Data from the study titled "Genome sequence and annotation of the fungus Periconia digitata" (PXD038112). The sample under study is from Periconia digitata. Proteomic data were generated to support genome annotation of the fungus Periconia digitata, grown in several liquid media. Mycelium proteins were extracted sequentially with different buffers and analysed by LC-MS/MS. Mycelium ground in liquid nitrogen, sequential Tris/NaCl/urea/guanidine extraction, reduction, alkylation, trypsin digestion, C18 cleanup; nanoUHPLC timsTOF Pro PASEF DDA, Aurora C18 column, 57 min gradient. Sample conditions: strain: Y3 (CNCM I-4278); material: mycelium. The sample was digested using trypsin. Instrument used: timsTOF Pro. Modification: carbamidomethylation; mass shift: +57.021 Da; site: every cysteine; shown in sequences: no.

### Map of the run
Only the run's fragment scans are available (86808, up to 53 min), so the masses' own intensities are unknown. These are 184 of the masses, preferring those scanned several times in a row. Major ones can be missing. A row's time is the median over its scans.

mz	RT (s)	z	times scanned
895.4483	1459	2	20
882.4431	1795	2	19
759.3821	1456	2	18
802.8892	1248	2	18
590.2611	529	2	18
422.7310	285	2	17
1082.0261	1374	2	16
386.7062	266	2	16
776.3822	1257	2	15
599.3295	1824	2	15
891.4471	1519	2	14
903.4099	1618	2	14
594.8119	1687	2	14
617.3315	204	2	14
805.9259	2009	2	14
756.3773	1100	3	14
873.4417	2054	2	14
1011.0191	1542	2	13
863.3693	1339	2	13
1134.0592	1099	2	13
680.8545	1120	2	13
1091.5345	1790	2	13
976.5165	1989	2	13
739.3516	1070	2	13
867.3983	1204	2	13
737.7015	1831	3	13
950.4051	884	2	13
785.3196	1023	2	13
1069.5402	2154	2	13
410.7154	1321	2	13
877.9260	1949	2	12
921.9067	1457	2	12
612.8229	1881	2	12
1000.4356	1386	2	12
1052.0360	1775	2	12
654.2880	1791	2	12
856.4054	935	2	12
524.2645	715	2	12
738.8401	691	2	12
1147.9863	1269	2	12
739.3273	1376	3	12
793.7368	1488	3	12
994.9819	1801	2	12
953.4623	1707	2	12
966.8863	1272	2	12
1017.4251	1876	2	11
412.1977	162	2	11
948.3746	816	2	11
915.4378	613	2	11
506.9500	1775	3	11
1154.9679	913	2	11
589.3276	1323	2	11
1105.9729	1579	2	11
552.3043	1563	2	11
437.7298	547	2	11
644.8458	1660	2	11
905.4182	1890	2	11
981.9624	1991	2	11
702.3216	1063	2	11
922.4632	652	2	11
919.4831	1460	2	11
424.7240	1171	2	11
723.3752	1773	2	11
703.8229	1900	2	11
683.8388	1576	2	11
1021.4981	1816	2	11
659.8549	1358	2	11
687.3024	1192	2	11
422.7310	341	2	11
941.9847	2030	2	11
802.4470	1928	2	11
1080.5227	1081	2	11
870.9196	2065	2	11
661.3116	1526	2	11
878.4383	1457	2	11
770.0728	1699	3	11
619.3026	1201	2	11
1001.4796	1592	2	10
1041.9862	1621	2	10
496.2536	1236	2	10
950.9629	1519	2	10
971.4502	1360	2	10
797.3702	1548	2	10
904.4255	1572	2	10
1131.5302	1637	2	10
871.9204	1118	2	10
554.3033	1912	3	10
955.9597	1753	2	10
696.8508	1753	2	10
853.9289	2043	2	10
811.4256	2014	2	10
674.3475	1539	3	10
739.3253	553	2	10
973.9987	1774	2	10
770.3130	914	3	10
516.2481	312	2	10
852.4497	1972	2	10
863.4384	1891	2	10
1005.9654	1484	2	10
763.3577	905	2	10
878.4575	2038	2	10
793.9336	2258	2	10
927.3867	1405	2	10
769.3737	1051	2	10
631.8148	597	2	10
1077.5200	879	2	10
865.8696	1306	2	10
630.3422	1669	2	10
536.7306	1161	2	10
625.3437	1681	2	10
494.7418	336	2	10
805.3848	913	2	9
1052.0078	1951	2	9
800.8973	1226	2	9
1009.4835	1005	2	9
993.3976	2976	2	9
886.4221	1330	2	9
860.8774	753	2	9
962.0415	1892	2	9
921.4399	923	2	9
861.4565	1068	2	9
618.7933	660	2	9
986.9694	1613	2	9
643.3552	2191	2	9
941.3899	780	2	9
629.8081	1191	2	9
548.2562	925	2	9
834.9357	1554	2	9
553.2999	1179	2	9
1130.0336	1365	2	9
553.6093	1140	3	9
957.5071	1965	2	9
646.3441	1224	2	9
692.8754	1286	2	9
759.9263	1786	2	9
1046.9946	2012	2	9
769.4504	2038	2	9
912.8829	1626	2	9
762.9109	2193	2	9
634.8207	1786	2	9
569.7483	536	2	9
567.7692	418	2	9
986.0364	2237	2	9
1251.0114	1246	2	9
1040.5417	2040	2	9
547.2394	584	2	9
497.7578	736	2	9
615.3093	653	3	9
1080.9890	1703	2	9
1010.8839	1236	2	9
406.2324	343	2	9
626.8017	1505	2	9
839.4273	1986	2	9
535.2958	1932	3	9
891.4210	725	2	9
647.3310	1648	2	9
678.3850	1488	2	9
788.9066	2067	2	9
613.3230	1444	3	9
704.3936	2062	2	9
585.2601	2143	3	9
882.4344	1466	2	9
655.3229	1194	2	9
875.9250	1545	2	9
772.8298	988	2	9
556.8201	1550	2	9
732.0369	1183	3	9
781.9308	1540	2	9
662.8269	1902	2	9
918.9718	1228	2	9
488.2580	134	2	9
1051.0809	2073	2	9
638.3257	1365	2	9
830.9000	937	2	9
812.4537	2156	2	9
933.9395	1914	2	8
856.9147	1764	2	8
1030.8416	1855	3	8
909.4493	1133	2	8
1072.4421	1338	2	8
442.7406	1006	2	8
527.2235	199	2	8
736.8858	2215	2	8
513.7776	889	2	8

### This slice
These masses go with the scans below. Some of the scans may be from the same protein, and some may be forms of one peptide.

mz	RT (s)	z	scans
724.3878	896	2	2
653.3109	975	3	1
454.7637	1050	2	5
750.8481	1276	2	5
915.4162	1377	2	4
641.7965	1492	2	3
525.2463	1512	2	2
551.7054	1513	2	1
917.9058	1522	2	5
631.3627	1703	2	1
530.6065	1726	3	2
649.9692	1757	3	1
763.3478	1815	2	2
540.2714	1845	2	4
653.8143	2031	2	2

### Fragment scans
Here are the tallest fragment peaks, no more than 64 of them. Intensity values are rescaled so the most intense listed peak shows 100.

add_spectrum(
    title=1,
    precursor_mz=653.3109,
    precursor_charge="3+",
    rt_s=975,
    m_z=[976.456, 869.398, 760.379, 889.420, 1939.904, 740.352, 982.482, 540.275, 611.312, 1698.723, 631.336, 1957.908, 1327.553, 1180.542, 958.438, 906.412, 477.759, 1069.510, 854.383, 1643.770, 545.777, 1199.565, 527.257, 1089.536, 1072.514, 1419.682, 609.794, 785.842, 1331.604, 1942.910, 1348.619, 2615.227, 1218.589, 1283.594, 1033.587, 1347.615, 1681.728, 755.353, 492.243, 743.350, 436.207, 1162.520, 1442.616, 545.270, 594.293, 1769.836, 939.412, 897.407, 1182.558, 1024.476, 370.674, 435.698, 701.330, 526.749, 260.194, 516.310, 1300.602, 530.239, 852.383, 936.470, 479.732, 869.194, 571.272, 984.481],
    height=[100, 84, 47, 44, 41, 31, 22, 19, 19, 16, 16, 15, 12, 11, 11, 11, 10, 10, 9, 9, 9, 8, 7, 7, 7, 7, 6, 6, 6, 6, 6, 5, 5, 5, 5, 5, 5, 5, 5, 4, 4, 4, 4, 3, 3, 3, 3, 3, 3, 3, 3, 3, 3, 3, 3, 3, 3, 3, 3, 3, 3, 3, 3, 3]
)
Fragment matches:
ion	m/z
y2	260.19
y4	516.31
y5	631.34
y6	760.38
y7	889.42
y8	976.46
y9	1089.54
y9++	545.27
y10	1218.59
y10++	609.79
y11	1347.62
y14	1643.77
b5	540.28
b6	611.31
b7	740.35
b8	869.40
b9	982.48
b10	1069.51
b13	1442.62
b14++	785.84
b15	1698.72
b16++	906.41
y6-NH3	743.35
y7-H2O++	436.21
y8-H2O	958.44
y9-NH3	1072.51
b6-NH3	594.29
b10-NH3++	526.75
b11-H2O	1180.54
b15-NH3	1681.73
b16-H2O++	897.41
y11 isotope	1348.62
Peptide call: KDAPQAEELSEEDQQLK
Chance of being right: 99%
Other candidates: none
Protein: 26S proteasome regulatory subunit RPN1 (PDIGIT_LOCUS15498, A0A9W4USK7)

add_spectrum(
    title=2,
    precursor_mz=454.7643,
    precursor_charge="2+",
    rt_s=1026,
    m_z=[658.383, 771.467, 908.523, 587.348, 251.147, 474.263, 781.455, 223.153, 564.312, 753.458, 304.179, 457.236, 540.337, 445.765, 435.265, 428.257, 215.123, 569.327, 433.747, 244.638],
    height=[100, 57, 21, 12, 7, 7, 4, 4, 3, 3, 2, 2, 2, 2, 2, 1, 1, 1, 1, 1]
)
Fragment matches:
ion	m/z
y4	474.26
y5	587.35
y6	658.38
y7	771.47
b2	251.15
b4	435.27
b5	564.31
y4-NH3	457.24
y5-H2O	569.33
y7-H2O	753.46
b3-H2O	304.18
a2	223.15
prec-H2O++	445.77
prec	908.52
Peptide call: HLALEIGR
Chance of being right: 99%
Other candidates: none
Protein: 26S proteasome regulatory subunit RPN1 (PDIGIT_LOCUS15498, A0A9W4USK7)

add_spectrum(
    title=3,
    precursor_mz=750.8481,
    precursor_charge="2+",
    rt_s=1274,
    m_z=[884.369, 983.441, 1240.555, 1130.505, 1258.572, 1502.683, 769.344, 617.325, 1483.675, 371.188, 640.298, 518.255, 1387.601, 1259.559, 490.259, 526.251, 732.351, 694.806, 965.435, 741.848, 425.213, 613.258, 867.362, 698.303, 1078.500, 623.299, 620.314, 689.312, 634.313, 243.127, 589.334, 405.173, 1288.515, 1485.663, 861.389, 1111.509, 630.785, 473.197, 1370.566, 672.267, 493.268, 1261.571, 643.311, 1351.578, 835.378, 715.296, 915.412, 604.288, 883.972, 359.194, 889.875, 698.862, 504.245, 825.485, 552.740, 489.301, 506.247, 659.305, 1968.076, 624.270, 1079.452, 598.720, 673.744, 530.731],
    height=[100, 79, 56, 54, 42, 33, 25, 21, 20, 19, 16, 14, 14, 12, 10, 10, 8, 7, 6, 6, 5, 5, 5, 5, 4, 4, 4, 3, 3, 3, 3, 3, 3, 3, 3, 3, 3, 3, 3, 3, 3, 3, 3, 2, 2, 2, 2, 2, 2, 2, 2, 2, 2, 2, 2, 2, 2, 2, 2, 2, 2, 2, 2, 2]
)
Fragment matches:
ion	m/z
y3	425.21
y4	526.25
y5	640.30
y6	769.34
y7	884.37
y8	983.44
y9	1130.51
y10	1258.57
y11	1387.60
b3	371.19
b4	518.26
b5	617.33
b6	732.35
b7	861.39
y7-NH3	867.36
y8-H2O	965.44
y10-H2O	1240.56
y11-NH3	1370.57
a4	490.26
a5	589.33
prec-H2O++	741.85
internal EQF	405.17
internal EQFV	504.25
Peptide call: IEQFVDENTYSR
Chance of being right: 99%
Other candidates: none
Protein: 26S proteasome regulatory subunit RPN1 (PDIGIT_LOCUS15498, A0A9W4USK7)

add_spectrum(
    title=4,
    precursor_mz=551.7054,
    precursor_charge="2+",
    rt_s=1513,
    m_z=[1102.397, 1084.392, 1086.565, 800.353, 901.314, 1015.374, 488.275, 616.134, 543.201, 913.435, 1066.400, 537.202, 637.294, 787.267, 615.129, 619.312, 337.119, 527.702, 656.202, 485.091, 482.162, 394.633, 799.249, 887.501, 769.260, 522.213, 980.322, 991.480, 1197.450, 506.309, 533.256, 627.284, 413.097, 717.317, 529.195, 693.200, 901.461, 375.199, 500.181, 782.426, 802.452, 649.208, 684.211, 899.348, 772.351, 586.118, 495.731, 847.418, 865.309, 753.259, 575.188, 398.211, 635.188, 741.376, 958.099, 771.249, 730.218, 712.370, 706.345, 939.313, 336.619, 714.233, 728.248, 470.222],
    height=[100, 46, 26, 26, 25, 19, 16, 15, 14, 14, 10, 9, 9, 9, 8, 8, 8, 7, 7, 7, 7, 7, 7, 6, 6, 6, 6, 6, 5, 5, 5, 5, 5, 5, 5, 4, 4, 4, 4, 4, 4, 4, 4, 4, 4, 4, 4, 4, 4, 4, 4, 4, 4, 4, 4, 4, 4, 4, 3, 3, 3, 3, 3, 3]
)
Fragment matches:
ion	m/z
y3	375.20
y6	787.27
y8	1015.37
b5	615.13
b7	799.25
y6-H2O	769.26
prec	1102.40
Peptide call: SDLDMLAER, carrying an iron(III) ion in place of three protons (+52.911 Da) at an undetermined site
Chance of being right: 75%
Other candidates: something else (25%)
Protein: 26S proteasome regulatory subunit RPN1 (PDIGIT_LOCUS15498, A0A9W4USK7), if the peptide is right

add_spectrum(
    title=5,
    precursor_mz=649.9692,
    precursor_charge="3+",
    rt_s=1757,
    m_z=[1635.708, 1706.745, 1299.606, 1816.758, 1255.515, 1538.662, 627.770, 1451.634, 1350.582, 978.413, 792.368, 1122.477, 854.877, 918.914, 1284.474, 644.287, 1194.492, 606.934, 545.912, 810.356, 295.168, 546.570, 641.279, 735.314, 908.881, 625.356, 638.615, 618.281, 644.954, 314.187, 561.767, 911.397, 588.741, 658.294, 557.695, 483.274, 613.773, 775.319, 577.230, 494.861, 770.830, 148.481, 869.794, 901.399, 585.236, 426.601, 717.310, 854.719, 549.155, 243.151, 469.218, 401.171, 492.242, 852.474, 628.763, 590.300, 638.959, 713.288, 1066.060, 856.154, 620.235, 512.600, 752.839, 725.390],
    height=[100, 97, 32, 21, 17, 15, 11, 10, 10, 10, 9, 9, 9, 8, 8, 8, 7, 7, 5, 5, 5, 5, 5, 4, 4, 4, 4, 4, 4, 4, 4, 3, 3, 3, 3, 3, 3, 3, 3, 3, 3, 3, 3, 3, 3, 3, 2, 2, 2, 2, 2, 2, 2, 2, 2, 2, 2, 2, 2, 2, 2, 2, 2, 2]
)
Fragment matches:
ion	m/z
y3	469.22
y5	735.31
y7	978.41
y9	1122.48
y10++	618.28
y11	1350.58
y12	1451.63
y13	1538.66
y14	1635.71
y14+++	545.91
y15	1706.75
y5-H2O	717.31
y6-NH3	775.32
prec-NH3+++	644.29
Peptide call: LQAPSTDLGSWGHEYMR
Chance of being right: 99%
Other candidates: none
Protein: 26S proteasome regulatory subunit RPN1 (PDIGIT_LOCUS15498, A0A9W4USK7)

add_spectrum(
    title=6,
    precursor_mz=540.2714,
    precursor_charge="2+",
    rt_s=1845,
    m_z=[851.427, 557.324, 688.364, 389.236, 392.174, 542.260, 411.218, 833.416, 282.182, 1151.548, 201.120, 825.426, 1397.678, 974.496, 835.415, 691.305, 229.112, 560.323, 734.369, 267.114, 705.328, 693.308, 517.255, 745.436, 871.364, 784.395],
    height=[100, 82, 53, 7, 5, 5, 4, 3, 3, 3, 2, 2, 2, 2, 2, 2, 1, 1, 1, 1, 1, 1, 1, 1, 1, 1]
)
Fragment matches:
ion	m/z
y3	389.24
y5	557.32
y6	688.36
y7	851.43
b3	392.17
b6	691.31
y7-H2O	833.42
a2	201.12
internal PALE	411.22
Peptide call: DLYMPALEK
Chance of being right: 99%
Other candidates: none
Protein: 26S proteasome regulatory subunit RPN1 (PDIGIT_LOCUS15498, A0A9W4USK7)

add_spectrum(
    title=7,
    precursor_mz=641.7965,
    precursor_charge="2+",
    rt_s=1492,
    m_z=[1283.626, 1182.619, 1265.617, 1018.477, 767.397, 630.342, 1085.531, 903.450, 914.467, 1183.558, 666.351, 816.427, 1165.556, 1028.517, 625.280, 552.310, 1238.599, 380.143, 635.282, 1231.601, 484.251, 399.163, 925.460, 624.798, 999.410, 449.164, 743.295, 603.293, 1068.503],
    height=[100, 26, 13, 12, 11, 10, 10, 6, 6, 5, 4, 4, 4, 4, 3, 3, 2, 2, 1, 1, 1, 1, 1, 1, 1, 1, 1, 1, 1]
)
Fragment matches:
ion	m/z
y6	630.34
y7	816.43
y8	903.45
y9	1018.48
b3	380.14
b4-H2O	449.16
Peptide call: TYDSWPASDIK
Chance of being right: 90%
Other candidates: none
Protein: 26S proteasome regulatory subunit RPN1 (PDIGIT_LOCUS15498, A0A9W4USK7)

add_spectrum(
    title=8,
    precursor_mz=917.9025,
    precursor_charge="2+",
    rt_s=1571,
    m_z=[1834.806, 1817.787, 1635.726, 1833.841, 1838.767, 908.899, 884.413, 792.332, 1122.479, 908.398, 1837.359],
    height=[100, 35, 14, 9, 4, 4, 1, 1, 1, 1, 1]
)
Fragment matches:
ion	m/z
y6	792.33
y9	1122.48
y14	1635.73
prec-H2O++	908.90
prec	1834.81
Peptide call: QAPSTDLGSWGHEYMR
Chance of being right: 60%
Other candidates: something else (40%)
Protein: 26S proteasome regulatory subunit RPN1 (PDIGIT_LOCUS15498, A0A9W4USK7), if the peptide is right

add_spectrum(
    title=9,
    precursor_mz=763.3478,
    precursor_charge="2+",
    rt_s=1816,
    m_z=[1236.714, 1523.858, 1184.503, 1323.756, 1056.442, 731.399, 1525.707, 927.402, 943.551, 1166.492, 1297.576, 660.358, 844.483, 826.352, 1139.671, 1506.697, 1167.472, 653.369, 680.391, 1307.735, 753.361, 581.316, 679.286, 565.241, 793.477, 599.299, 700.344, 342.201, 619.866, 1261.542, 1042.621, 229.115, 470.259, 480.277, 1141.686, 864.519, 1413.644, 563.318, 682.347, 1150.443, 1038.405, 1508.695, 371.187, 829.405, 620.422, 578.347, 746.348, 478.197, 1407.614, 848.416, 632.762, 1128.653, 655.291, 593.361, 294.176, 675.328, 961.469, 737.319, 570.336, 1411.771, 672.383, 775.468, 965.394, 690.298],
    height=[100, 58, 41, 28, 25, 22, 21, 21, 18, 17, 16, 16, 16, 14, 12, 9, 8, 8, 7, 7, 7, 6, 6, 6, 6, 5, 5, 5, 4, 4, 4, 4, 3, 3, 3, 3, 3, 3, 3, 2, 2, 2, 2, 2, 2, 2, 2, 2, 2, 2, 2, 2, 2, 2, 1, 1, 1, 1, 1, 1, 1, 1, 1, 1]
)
Fragment matches:
ion	m/z
y5	565.24
y6	679.29
y7	826.35
y8	927.40
y9	1056.44
y10	1184.50
y11	1297.58
b2	229.12
b3	342.20
b4	470.26
b5	599.30
b6	700.34
b8	961.47
y10-H2O	1166.49
y10-NH3	1167.47
b7-H2O	829.41
Peptide call: DLIQETFNSTDDK
Chance of being right: 99%
Other candidates: none
Protein: 26S proteasome regulatory subunit RPN1 (PDIGIT_LOCUS15498, A0A9W4USK7)
Likely co-fragmented peptide: LSSPPVVLAPSSTLR (2+, m/z 762.44): b7 680.39, y7 731.40, b8 793.48, y8 844.48, b9 864.52, y9 943.55, y10 1042.62, y11 1139.67, y13 1323.76

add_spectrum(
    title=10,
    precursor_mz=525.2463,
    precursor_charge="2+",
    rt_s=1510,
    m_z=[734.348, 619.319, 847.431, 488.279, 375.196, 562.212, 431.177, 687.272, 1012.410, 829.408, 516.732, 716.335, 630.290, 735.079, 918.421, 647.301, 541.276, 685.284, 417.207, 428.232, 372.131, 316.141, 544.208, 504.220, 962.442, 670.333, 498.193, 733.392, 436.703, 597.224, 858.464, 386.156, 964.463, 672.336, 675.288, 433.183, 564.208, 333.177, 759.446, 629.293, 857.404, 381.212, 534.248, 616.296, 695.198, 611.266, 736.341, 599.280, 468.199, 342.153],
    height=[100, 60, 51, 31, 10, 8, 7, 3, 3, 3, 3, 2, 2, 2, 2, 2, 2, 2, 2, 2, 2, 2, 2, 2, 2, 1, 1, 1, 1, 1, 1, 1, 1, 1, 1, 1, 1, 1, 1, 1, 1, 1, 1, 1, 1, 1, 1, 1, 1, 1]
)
Fragment matches:
ion	m/z
y3	375.20
y4	488.28
y5	619.32
y6	734.35
y7	847.43
y8	962.44
b4	431.18
b5	562.21
b6	675.29
y6-H2O	716.34
y7-H2O	829.41
b5-H2O	544.21
a6	647.30
prec-NH3++	516.73
Peptide call: SDLDMLAER
Chance of being right: 99%
Other candidates: none
Protein: 26S proteasome regulatory subunit RPN1 (PDIGIT_LOCUS15498, A0A9W4USK7)

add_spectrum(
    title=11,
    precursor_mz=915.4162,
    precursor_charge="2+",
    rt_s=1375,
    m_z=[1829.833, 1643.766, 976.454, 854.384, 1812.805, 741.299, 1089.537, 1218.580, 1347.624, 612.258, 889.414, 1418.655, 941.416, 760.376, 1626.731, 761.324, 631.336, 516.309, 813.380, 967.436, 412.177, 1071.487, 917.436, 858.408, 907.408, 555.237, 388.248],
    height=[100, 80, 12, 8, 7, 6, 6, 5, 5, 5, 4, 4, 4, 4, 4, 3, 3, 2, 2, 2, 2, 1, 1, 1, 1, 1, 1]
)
Relative to scan 1, this peptide measures about 128.09 Da lighter. Shared peaks include that scan's y5, y6, y7, y8, y9, y10, y11 and y14. Shifted by that mass: that scan's b5 to 412.18 (b4 here), b7 to 612.26 (b6 here), b8 to 741.30 (b7 here), b9 to 854.38 (b8 here), b10 to 941.42 (b9 here).
Fragment matches:
ion	m/z
y3	388.25
y4	516.31
y5	631.34
y6	760.38
y7	889.41
y8	976.45
y9	1089.54
y10	1218.58
y11	1347.62
y12	1418.66
y14	1643.77
b4	412.18
b6	612.26
b7	741.30
b8	854.38
b9	941.42
y14-NH3	1626.73
y14-H2O++	813.38
prec	1829.83
internal PQAEE	555.24
Peptide call: DAPQAEELSEEDQQLK
Chance of being right: 99%
Other candidates: none
Protein: 26S proteasome regulatory subunit RPN1 (PDIGIT_LOCUS15498, A0A9W4USK7)

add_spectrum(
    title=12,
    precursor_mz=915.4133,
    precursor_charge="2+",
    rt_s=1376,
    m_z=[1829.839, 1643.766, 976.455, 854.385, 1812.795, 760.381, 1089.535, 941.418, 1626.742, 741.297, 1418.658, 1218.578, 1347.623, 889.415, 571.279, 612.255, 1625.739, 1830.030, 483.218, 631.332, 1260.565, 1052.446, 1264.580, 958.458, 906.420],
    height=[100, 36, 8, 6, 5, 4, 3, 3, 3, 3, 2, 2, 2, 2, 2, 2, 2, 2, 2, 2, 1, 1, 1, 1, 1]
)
Same precursor as scan 11 and at about the same time. Shared peaks include that scan's y6, y7, y8, y9, y10, y11, y12 and y14.
Fragment matches:
ion	m/z
y5	631.33
y6	760.38
y7	889.42
y8	976.46
y9	1089.54
y10	1218.58
y11	1347.62
y12	1418.66
y14	1643.77
b5	483.22
b6	612.26
b7	741.30
b8	854.39
b9	941.42
y14-H2O	1625.74
y14-NH3	1626.74
b10-H2O	1052.45
prec-H2O++	906.42
prec	1829.84
Peptide call: DAPQAEELSEEDQQLK
Chance of being right: 99%
Other candidates: none
Protein: 26S proteasome regulatory subunit RPN1 (PDIGIT_LOCUS15498, A0A9W4USK7)

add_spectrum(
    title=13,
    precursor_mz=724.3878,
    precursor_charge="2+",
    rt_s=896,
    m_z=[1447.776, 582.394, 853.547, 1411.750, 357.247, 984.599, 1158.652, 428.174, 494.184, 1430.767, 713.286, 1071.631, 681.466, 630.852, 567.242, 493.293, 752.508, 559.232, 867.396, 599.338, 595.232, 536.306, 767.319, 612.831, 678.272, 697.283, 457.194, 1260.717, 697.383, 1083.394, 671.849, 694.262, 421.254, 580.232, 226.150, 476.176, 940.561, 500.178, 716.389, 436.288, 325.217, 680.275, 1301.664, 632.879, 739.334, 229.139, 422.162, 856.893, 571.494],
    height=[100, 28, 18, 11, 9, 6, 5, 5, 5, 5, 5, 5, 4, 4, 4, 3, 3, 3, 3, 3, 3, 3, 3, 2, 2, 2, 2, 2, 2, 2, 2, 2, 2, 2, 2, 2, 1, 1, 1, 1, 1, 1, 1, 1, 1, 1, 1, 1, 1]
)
Fragment matches:
ion	m/z
y3	357.25
y5	582.39
y6	681.47
y7	752.51
y8	853.55
y9	984.60
y10	1071.63
y10++	536.31
y11	1158.65
b6	595.23
b8	767.32
b13	1301.66
b7-H2O	678.27
a6	567.24
prec	1447.78
internal PKPL	436.29
Peptide call: TSTSSMTAVPKPLK
Chance of being right: 99%
Other candidates: none
Protein: 26S proteasome regulatory subunit RPN1 (PDIGIT_LOCUS15498, A0A9W4USK7)

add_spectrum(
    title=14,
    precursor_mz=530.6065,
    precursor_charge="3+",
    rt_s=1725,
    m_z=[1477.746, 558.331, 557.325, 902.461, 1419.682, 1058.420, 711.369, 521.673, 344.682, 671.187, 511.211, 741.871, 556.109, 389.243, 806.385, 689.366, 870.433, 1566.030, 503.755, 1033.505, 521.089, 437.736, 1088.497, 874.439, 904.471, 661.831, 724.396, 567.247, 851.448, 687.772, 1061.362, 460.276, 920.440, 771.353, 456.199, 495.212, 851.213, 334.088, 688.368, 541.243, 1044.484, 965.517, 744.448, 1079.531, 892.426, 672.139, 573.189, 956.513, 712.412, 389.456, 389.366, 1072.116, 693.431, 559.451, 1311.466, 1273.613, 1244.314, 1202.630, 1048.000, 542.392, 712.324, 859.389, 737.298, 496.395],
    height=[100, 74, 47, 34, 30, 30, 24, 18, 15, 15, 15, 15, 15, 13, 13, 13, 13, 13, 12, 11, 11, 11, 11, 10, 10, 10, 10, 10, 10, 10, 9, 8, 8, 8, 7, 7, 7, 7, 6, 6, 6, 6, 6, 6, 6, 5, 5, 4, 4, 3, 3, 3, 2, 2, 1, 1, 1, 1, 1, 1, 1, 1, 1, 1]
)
Against scan 6, this peptide measures about 510.27 Da heavier. Recurring here: scan 6's y3, y5 and y6. Shifted by that mass: that scan's b3 to 902.46 (b8 here).
Fragment matches:
ion	m/z
y3	389.24
y4	460.28
y5	557.33
y6	688.37
y6++	344.68
y7	851.45
y9	1079.53
y11++	661.83
b8	902.46
b9	1033.51
Peptide call: LGPDKDLYMPALEK
Chance of being right: 99%
Other candidates: none
Protein: 26S proteasome regulatory subunit RPN1 (PDIGIT_LOCUS15498, A0A9W4USK7)

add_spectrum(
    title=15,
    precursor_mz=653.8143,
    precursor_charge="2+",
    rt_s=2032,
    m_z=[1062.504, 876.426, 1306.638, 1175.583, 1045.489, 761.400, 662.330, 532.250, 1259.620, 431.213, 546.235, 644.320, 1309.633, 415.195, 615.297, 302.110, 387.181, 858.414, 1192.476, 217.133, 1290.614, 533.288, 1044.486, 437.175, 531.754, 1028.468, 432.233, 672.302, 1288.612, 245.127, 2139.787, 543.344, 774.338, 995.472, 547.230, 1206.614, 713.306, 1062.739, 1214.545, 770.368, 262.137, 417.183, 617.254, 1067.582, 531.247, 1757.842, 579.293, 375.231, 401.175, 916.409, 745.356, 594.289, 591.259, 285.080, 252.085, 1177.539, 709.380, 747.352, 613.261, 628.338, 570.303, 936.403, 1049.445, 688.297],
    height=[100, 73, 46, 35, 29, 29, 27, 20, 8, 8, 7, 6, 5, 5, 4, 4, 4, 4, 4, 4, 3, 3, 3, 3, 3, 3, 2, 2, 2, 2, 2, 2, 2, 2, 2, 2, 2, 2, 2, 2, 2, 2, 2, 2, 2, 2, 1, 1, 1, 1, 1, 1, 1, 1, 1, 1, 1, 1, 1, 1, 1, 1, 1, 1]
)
Fragment matches:
ion	m/z
y2	262.14
y4	432.23
y5	533.29
y6	662.33
y7	761.40
y8	876.43
y9	1062.50
y9++	531.75
y10	1175.58
b2	245.13
b3	431.21
b4	546.24
b6	774.34
b9	1045.49
y6-H2O	644.32
y8-H2O	858.41
y9-H2O	1044.49
y10-H2O++	579.29
a2	217.13
internal WD	302.11
internal VETG	387.18
internal LWD	415.20
Peptide call: MLWDVETGLDK
Chance of being right: 99%
Other candidates: none
Protein: 26S proteasome regulatory subunit RPN1 (PDIGIT_LOCUS15498, A0A9W4USK7)

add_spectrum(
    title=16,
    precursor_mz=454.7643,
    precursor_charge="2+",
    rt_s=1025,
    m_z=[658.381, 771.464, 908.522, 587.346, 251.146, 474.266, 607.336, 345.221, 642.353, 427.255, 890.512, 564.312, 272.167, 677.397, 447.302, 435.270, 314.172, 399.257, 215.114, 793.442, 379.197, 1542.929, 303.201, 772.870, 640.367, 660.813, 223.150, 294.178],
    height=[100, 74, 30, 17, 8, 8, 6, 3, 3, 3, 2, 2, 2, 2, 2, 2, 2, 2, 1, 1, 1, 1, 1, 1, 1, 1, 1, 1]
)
The same precursor as scan 2 and at about the same time. Recurring here: that scan's b2, b4, b5, y4, y5, y6 and y7.
Fragment matches:
ion	m/z
y3	345.22
y4	474.27
y5	587.35
y5++	294.18
y6	658.38
y7	771.46
b2	251.15
b4	435.27
b5	564.31
b6	677.40
y2-NH3	215.11
y6-H2O	640.37
a2	223.15
prec	908.52
internal LALE	427.26
Peptide call: HLALEIGR
Chance of being right: 99%
Other candidates: none
Protein: 26S proteasome regulatory subunit RPN1 (PDIGIT_LOCUS15498, A0A9W4USK7)

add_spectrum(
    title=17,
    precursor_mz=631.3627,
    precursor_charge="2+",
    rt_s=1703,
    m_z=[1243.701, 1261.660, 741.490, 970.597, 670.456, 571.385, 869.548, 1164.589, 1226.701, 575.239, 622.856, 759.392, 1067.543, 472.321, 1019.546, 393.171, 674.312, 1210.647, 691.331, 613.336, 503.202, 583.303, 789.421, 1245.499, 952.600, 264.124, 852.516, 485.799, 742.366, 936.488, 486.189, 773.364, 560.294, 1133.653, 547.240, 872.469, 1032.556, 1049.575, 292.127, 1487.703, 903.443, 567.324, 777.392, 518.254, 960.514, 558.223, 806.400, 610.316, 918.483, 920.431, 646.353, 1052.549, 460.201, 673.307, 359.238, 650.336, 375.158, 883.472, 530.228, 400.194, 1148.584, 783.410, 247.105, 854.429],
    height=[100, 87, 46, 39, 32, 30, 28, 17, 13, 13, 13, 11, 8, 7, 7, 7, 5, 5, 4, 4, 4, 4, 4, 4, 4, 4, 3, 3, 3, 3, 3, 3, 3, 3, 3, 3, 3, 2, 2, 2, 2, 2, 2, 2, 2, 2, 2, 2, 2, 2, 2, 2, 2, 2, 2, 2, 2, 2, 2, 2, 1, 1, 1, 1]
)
Fragment matches:
ion	m/z
y3	359.24
y4	472.32
y5	571.39
y6	670.46
y7	741.49
y8	869.55
y9	970.60
y9++	485.80
y10	1133.65
y10++	567.32
b2	292.13
b3	393.17
b6	691.33
y8-NH3	852.52
y9-H2O	952.60
b3-H2O	375.16
b5-NH3	575.24
b6-NH3	674.31
b7-NH3	773.36
prec-NH3++	622.86
Peptide call: QYTQAVVLAIR
Chance of being right: 99%
Other candidates: none
Protein: 26S proteasome regulatory subunit RPN1 (PDIGIT_LOCUS15498, A0A9W4USK7)

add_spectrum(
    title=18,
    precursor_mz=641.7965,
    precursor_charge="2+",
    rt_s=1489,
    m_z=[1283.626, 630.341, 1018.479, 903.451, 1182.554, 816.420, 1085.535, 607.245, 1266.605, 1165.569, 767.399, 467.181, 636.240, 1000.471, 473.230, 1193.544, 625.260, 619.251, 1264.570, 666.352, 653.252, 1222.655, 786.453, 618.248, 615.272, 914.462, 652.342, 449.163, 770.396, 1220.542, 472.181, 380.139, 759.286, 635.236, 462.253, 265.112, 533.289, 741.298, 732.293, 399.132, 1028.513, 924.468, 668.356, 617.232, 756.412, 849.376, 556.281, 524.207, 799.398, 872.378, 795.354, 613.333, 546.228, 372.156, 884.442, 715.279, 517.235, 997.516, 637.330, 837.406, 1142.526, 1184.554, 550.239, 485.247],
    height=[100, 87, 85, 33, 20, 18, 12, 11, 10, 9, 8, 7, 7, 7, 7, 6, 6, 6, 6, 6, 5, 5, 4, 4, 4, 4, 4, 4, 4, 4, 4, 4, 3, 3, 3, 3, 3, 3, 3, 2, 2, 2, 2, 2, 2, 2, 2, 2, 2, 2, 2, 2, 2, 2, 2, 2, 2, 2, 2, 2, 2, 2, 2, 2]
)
Same precursor as scan 7 and at about the same time. Recurring here: that scan's b3, y6, y7, y8 and y9.
Fragment matches:
ion	m/z
y4	462.25
y5	533.29
y6	630.34
y7	816.42
y8	903.45
y9	1018.48
b3	380.14
b5	653.25
y7-NH3	799.40
y9-H2O	1000.47
b4-H2O	449.16
b5-H2O	635.24
b6-H2O	732.29
a5	625.26
Peptide call: TYDSWPASDIK
Chance of being right: 99%
Other candidates: none
Protein: 26S proteasome regulatory subunit RPN1 (PDIGIT_LOCUS15498, A0A9W4USK7)

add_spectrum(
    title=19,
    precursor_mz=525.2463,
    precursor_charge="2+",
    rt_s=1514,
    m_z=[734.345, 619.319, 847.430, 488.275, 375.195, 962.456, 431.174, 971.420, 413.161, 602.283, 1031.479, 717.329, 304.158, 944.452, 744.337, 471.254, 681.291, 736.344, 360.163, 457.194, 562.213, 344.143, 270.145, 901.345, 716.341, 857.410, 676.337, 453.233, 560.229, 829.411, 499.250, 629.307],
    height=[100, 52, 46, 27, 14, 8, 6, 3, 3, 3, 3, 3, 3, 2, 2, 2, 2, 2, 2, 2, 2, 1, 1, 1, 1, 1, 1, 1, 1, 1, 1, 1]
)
Same precursor as scan 10 and at about the same time. Recurring here: that scan's b4, b5, y3, y4, y5, y6, y7 and y8.
Fragment matches:
ion	m/z
y2	304.16
y3	375.20
y4	488.28
y5	619.32
y6	734.35
y7	847.43
y8	962.46
b4	431.17
b5	562.21
y4-NH3	471.25
y5-NH3	602.28
y6-H2O	716.34
y6-NH3	717.33
y7-H2O	829.41
y8-H2O	944.45
b4-H2O	413.16
internal DLD	344.14
Peptide call: SDLDMLAER
Chance of being right: 99%
Other candidates: none
Protein: 26S proteasome regulatory subunit RPN1 (PDIGIT_LOCUS15498, A0A9W4USK7)

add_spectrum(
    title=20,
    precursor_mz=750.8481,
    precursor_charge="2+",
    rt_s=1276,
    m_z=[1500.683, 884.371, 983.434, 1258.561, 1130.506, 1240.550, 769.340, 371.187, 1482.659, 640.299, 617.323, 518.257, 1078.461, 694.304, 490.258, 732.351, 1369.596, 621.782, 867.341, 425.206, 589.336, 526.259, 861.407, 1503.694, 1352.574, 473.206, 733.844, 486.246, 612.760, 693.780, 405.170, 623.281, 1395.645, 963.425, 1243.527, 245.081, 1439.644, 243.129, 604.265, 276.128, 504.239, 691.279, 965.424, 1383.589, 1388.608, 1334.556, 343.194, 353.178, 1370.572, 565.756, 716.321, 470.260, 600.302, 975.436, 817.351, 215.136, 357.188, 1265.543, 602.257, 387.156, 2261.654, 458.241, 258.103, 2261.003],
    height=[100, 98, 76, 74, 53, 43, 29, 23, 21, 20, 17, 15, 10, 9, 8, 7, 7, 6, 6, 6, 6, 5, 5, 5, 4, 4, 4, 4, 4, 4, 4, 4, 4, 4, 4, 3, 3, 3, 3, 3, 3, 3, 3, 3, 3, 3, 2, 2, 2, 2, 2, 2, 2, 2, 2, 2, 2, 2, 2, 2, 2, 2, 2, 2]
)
Same precursor as scan 3 and at about the same time. The peaks in common include that scan's y3, y4, y5, y6, y7, y8, y9 and y10.
Fragment matches:
ion	m/z
y3	425.21
y4	526.26
y5	640.30
y6	769.34
y7	884.37
y8	983.43
y9	1130.51
y9++	565.76
y10	1258.56
y11++	694.30
b2	243.13
b3	371.19
b4	518.26
b5	617.32
b6	732.35
b8	975.44
y5-NH3	623.28
y7-NH3	867.34
y8-H2O	965.42
y10-H2O	1240.55
y11-H2O	1369.60
y11-NH3	1370.57
b3-H2O	353.18
b5-NH3	600.30
a2	215.14
a3	343.19
prec	1500.68
internal EQFV	504.24
Peptide call: IEQFVDENTYSR
Chance of being right: 99%
Other candidates: none
Protein: 26S proteasome regulatory subunit RPN1 (PDIGIT_LOCUS15498, A0A9W4USK7)

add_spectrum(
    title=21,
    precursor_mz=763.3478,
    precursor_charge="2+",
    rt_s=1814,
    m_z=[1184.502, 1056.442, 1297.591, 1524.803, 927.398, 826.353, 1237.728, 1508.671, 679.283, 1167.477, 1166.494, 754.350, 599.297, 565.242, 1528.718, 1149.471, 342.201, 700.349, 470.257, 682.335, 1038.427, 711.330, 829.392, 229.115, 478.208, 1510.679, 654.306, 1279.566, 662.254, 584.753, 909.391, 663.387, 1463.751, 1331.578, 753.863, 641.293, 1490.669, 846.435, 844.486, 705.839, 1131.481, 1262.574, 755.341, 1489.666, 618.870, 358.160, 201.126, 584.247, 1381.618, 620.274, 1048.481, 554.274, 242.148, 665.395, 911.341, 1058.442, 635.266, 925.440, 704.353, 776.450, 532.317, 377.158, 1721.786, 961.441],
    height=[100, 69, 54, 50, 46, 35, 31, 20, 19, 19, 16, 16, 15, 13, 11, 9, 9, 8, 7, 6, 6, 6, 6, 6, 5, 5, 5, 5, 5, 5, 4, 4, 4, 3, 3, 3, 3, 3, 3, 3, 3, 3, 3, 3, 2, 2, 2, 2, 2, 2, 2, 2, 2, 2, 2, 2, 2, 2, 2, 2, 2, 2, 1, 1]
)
The same precursor as scan 9 and at about the same time. Recurring here: that scan's b6, y5, y6, y7, y8, y9, y10 and y11.
Fragment matches:
ion	m/z
y3	377.16
y4	478.21
y5	565.24
y6	679.28
y7	826.35
y8	927.40
y9	1056.44
y10	1184.50
y11	1297.59
y12++	705.84
b2	229.12
b3	342.20
b4	470.26
b5	599.30
b6	700.35
b8	961.44
b9	1048.48
y6-NH3	662.25
y8-H2O	909.39
y9-H2O	1038.43
y10-H2O	1166.49
y10-NH3	1167.48
y10-NH3++	584.25
y11-H2O	1279.57
b6-H2O	682.34
b7-H2O	829.39
a2	201.13
prec-H2O++	754.35
internal IQ	242.15
Peptide call: DLIQETFNSTDDK
Chance of being right: 99%
Other candidates: none
Protein: 26S proteasome regulatory subunit RPN1 (PDIGIT_LOCUS15498, A0A9W4USK7)

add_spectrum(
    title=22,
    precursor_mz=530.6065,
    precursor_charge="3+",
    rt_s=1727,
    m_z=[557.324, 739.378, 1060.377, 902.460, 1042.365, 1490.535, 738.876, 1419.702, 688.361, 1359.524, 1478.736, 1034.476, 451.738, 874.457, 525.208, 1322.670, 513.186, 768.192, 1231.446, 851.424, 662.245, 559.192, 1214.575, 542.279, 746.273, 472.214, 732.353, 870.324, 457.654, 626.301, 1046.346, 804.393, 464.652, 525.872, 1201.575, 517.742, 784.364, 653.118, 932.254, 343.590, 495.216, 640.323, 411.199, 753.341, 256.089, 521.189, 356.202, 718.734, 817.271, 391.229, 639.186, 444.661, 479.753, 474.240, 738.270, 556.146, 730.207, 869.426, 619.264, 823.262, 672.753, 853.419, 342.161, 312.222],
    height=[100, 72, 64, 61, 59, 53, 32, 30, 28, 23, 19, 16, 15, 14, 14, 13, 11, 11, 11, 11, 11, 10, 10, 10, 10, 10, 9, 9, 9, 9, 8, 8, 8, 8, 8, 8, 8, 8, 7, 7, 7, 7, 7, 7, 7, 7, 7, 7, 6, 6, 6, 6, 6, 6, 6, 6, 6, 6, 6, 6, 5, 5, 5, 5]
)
The same precursor as scan 14 and at about the same time. The peaks in common include that scan's b8, y5 and y6.
Fragment matches:
ion	m/z
y5	557.32
y6	688.36
y7	851.42
y11	1322.67
y12	1419.70
y13++	738.88
b6	626.30
b7	739.38
b8	902.46
b8++	451.74
b11	1201.58
y8-NH3++	474.24
a8	874.46
internal PDKDLY	732.35
Peptide call: LGPDKDLYMPALEK
Chance of being right: 99%
Other candidates: none
Protein: 26S proteasome regulatory subunit RPN1 (PDIGIT_LOCUS15498, A0A9W4USK7)

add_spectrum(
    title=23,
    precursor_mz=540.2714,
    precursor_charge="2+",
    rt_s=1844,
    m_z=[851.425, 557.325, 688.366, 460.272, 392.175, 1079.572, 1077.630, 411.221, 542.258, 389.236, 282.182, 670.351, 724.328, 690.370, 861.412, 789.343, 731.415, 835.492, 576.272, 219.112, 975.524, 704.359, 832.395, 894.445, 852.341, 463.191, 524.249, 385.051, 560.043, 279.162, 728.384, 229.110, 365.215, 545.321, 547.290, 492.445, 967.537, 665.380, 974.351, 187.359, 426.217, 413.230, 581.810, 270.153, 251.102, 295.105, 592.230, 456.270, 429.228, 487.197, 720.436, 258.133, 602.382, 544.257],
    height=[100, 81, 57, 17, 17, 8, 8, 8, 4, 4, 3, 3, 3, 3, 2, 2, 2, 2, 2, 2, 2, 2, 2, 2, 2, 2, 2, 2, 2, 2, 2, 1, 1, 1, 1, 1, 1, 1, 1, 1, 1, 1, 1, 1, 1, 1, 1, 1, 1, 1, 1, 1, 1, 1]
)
The same precursor as scan 6 and at about the same time. Shared peaks include scan 6's b3, y3, y5, y6 and y7.
Fragment matches:
ion	m/z
y3	389.24
y4	460.27
y5	557.33
y6	688.37
y7	851.43
y7++	426.22
b3	392.18
y6-H2O	670.35
internal PALE	411.22
Peptide call: DLYMPALEK
Chance of being right: 99%
Other candidates: none
Protein: 26S proteasome regulatory subunit RPN1 (PDIGIT_LOCUS15498, A0A9W4USK7)

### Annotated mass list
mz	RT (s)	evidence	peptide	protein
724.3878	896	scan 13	TSTSSMTAVPKPLK	26S proteasome regulatory subunit RPN1 (A0A9W4USK7)
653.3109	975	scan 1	KDAPQAEELSEEDQQLK	26S proteasome regulatory subunit RPN1 (A0A9W4USK7)
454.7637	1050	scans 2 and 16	HLALEIGR	26S proteasome regulatory subunit RPN1 (A0A9W4USK7)
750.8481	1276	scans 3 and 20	IEQFVDENTYSR	26S proteasome regulatory subunit RPN1 (A0A9W4USK7)
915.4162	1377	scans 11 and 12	DAPQAEELSEEDQQLK	26S proteasome regulatory subunit RPN1 (A0A9W4USK7)
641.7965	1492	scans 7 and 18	TYDSWPASDIK	26S proteasome regulatory subunit RPN1 (A0A9W4USK7)
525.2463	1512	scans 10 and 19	SDLDMLAER	26S proteasome regulatory subunit RPN1 (A0A9W4USK7)
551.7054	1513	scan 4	SDLDMLAER + an iron(III) ion in place of three protons (+52.911 Da) (site open) (uncertain)	26S proteasome regulatory subunit RPN1 (A0A9W4USK7), if the peptide is right
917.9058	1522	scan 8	QAPSTDLGSWGHEYMR (uncertain)	26S proteasome regulatory subunit RPN1 (A0A9W4USK7), if the peptide is right
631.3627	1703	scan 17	QYTQAVVLAIR	26S proteasome regulatory subunit RPN1 (A0A9W4USK7)
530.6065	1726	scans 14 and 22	LGPDKDLYMPALEK	26S proteasome regulatory subunit RPN1 (A0A9W4USK7)
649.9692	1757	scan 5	LQAPSTDLGSWGHEYMR	26S proteasome regulatory subunit RPN1 (A0A9W4USK7)
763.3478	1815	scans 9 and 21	DLIQETFNSTDDK	26S proteasome regulatory subunit RPN1 (A0A9W4USK7)
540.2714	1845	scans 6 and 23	DLYMPALEK	26S proteasome regulatory subunit RPN1 (A0A9W4USK7)
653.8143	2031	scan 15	MLWDVETGLDK	26S proteasome regulatory subunit RPN1 (A0A9W4USK7)

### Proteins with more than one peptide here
- Scans 1, 2, 3, 5, 6, 7, 9, 10, 11, 12, 13, 14, 15, 16, 17, 18, 19, 20, 21, 22 and 23: 13 peptides of 26S proteasome regulatory subunit RPN1 (PDIGIT_LOCUS15498, A0A9W4USK7). These scans cover residues 42-67, 69-82, 89-102, 114-124, 151-175, 223-234, 267-277, 282-294 and 423-433 of its 904 residues. Scans 4 and 8 may belong here too.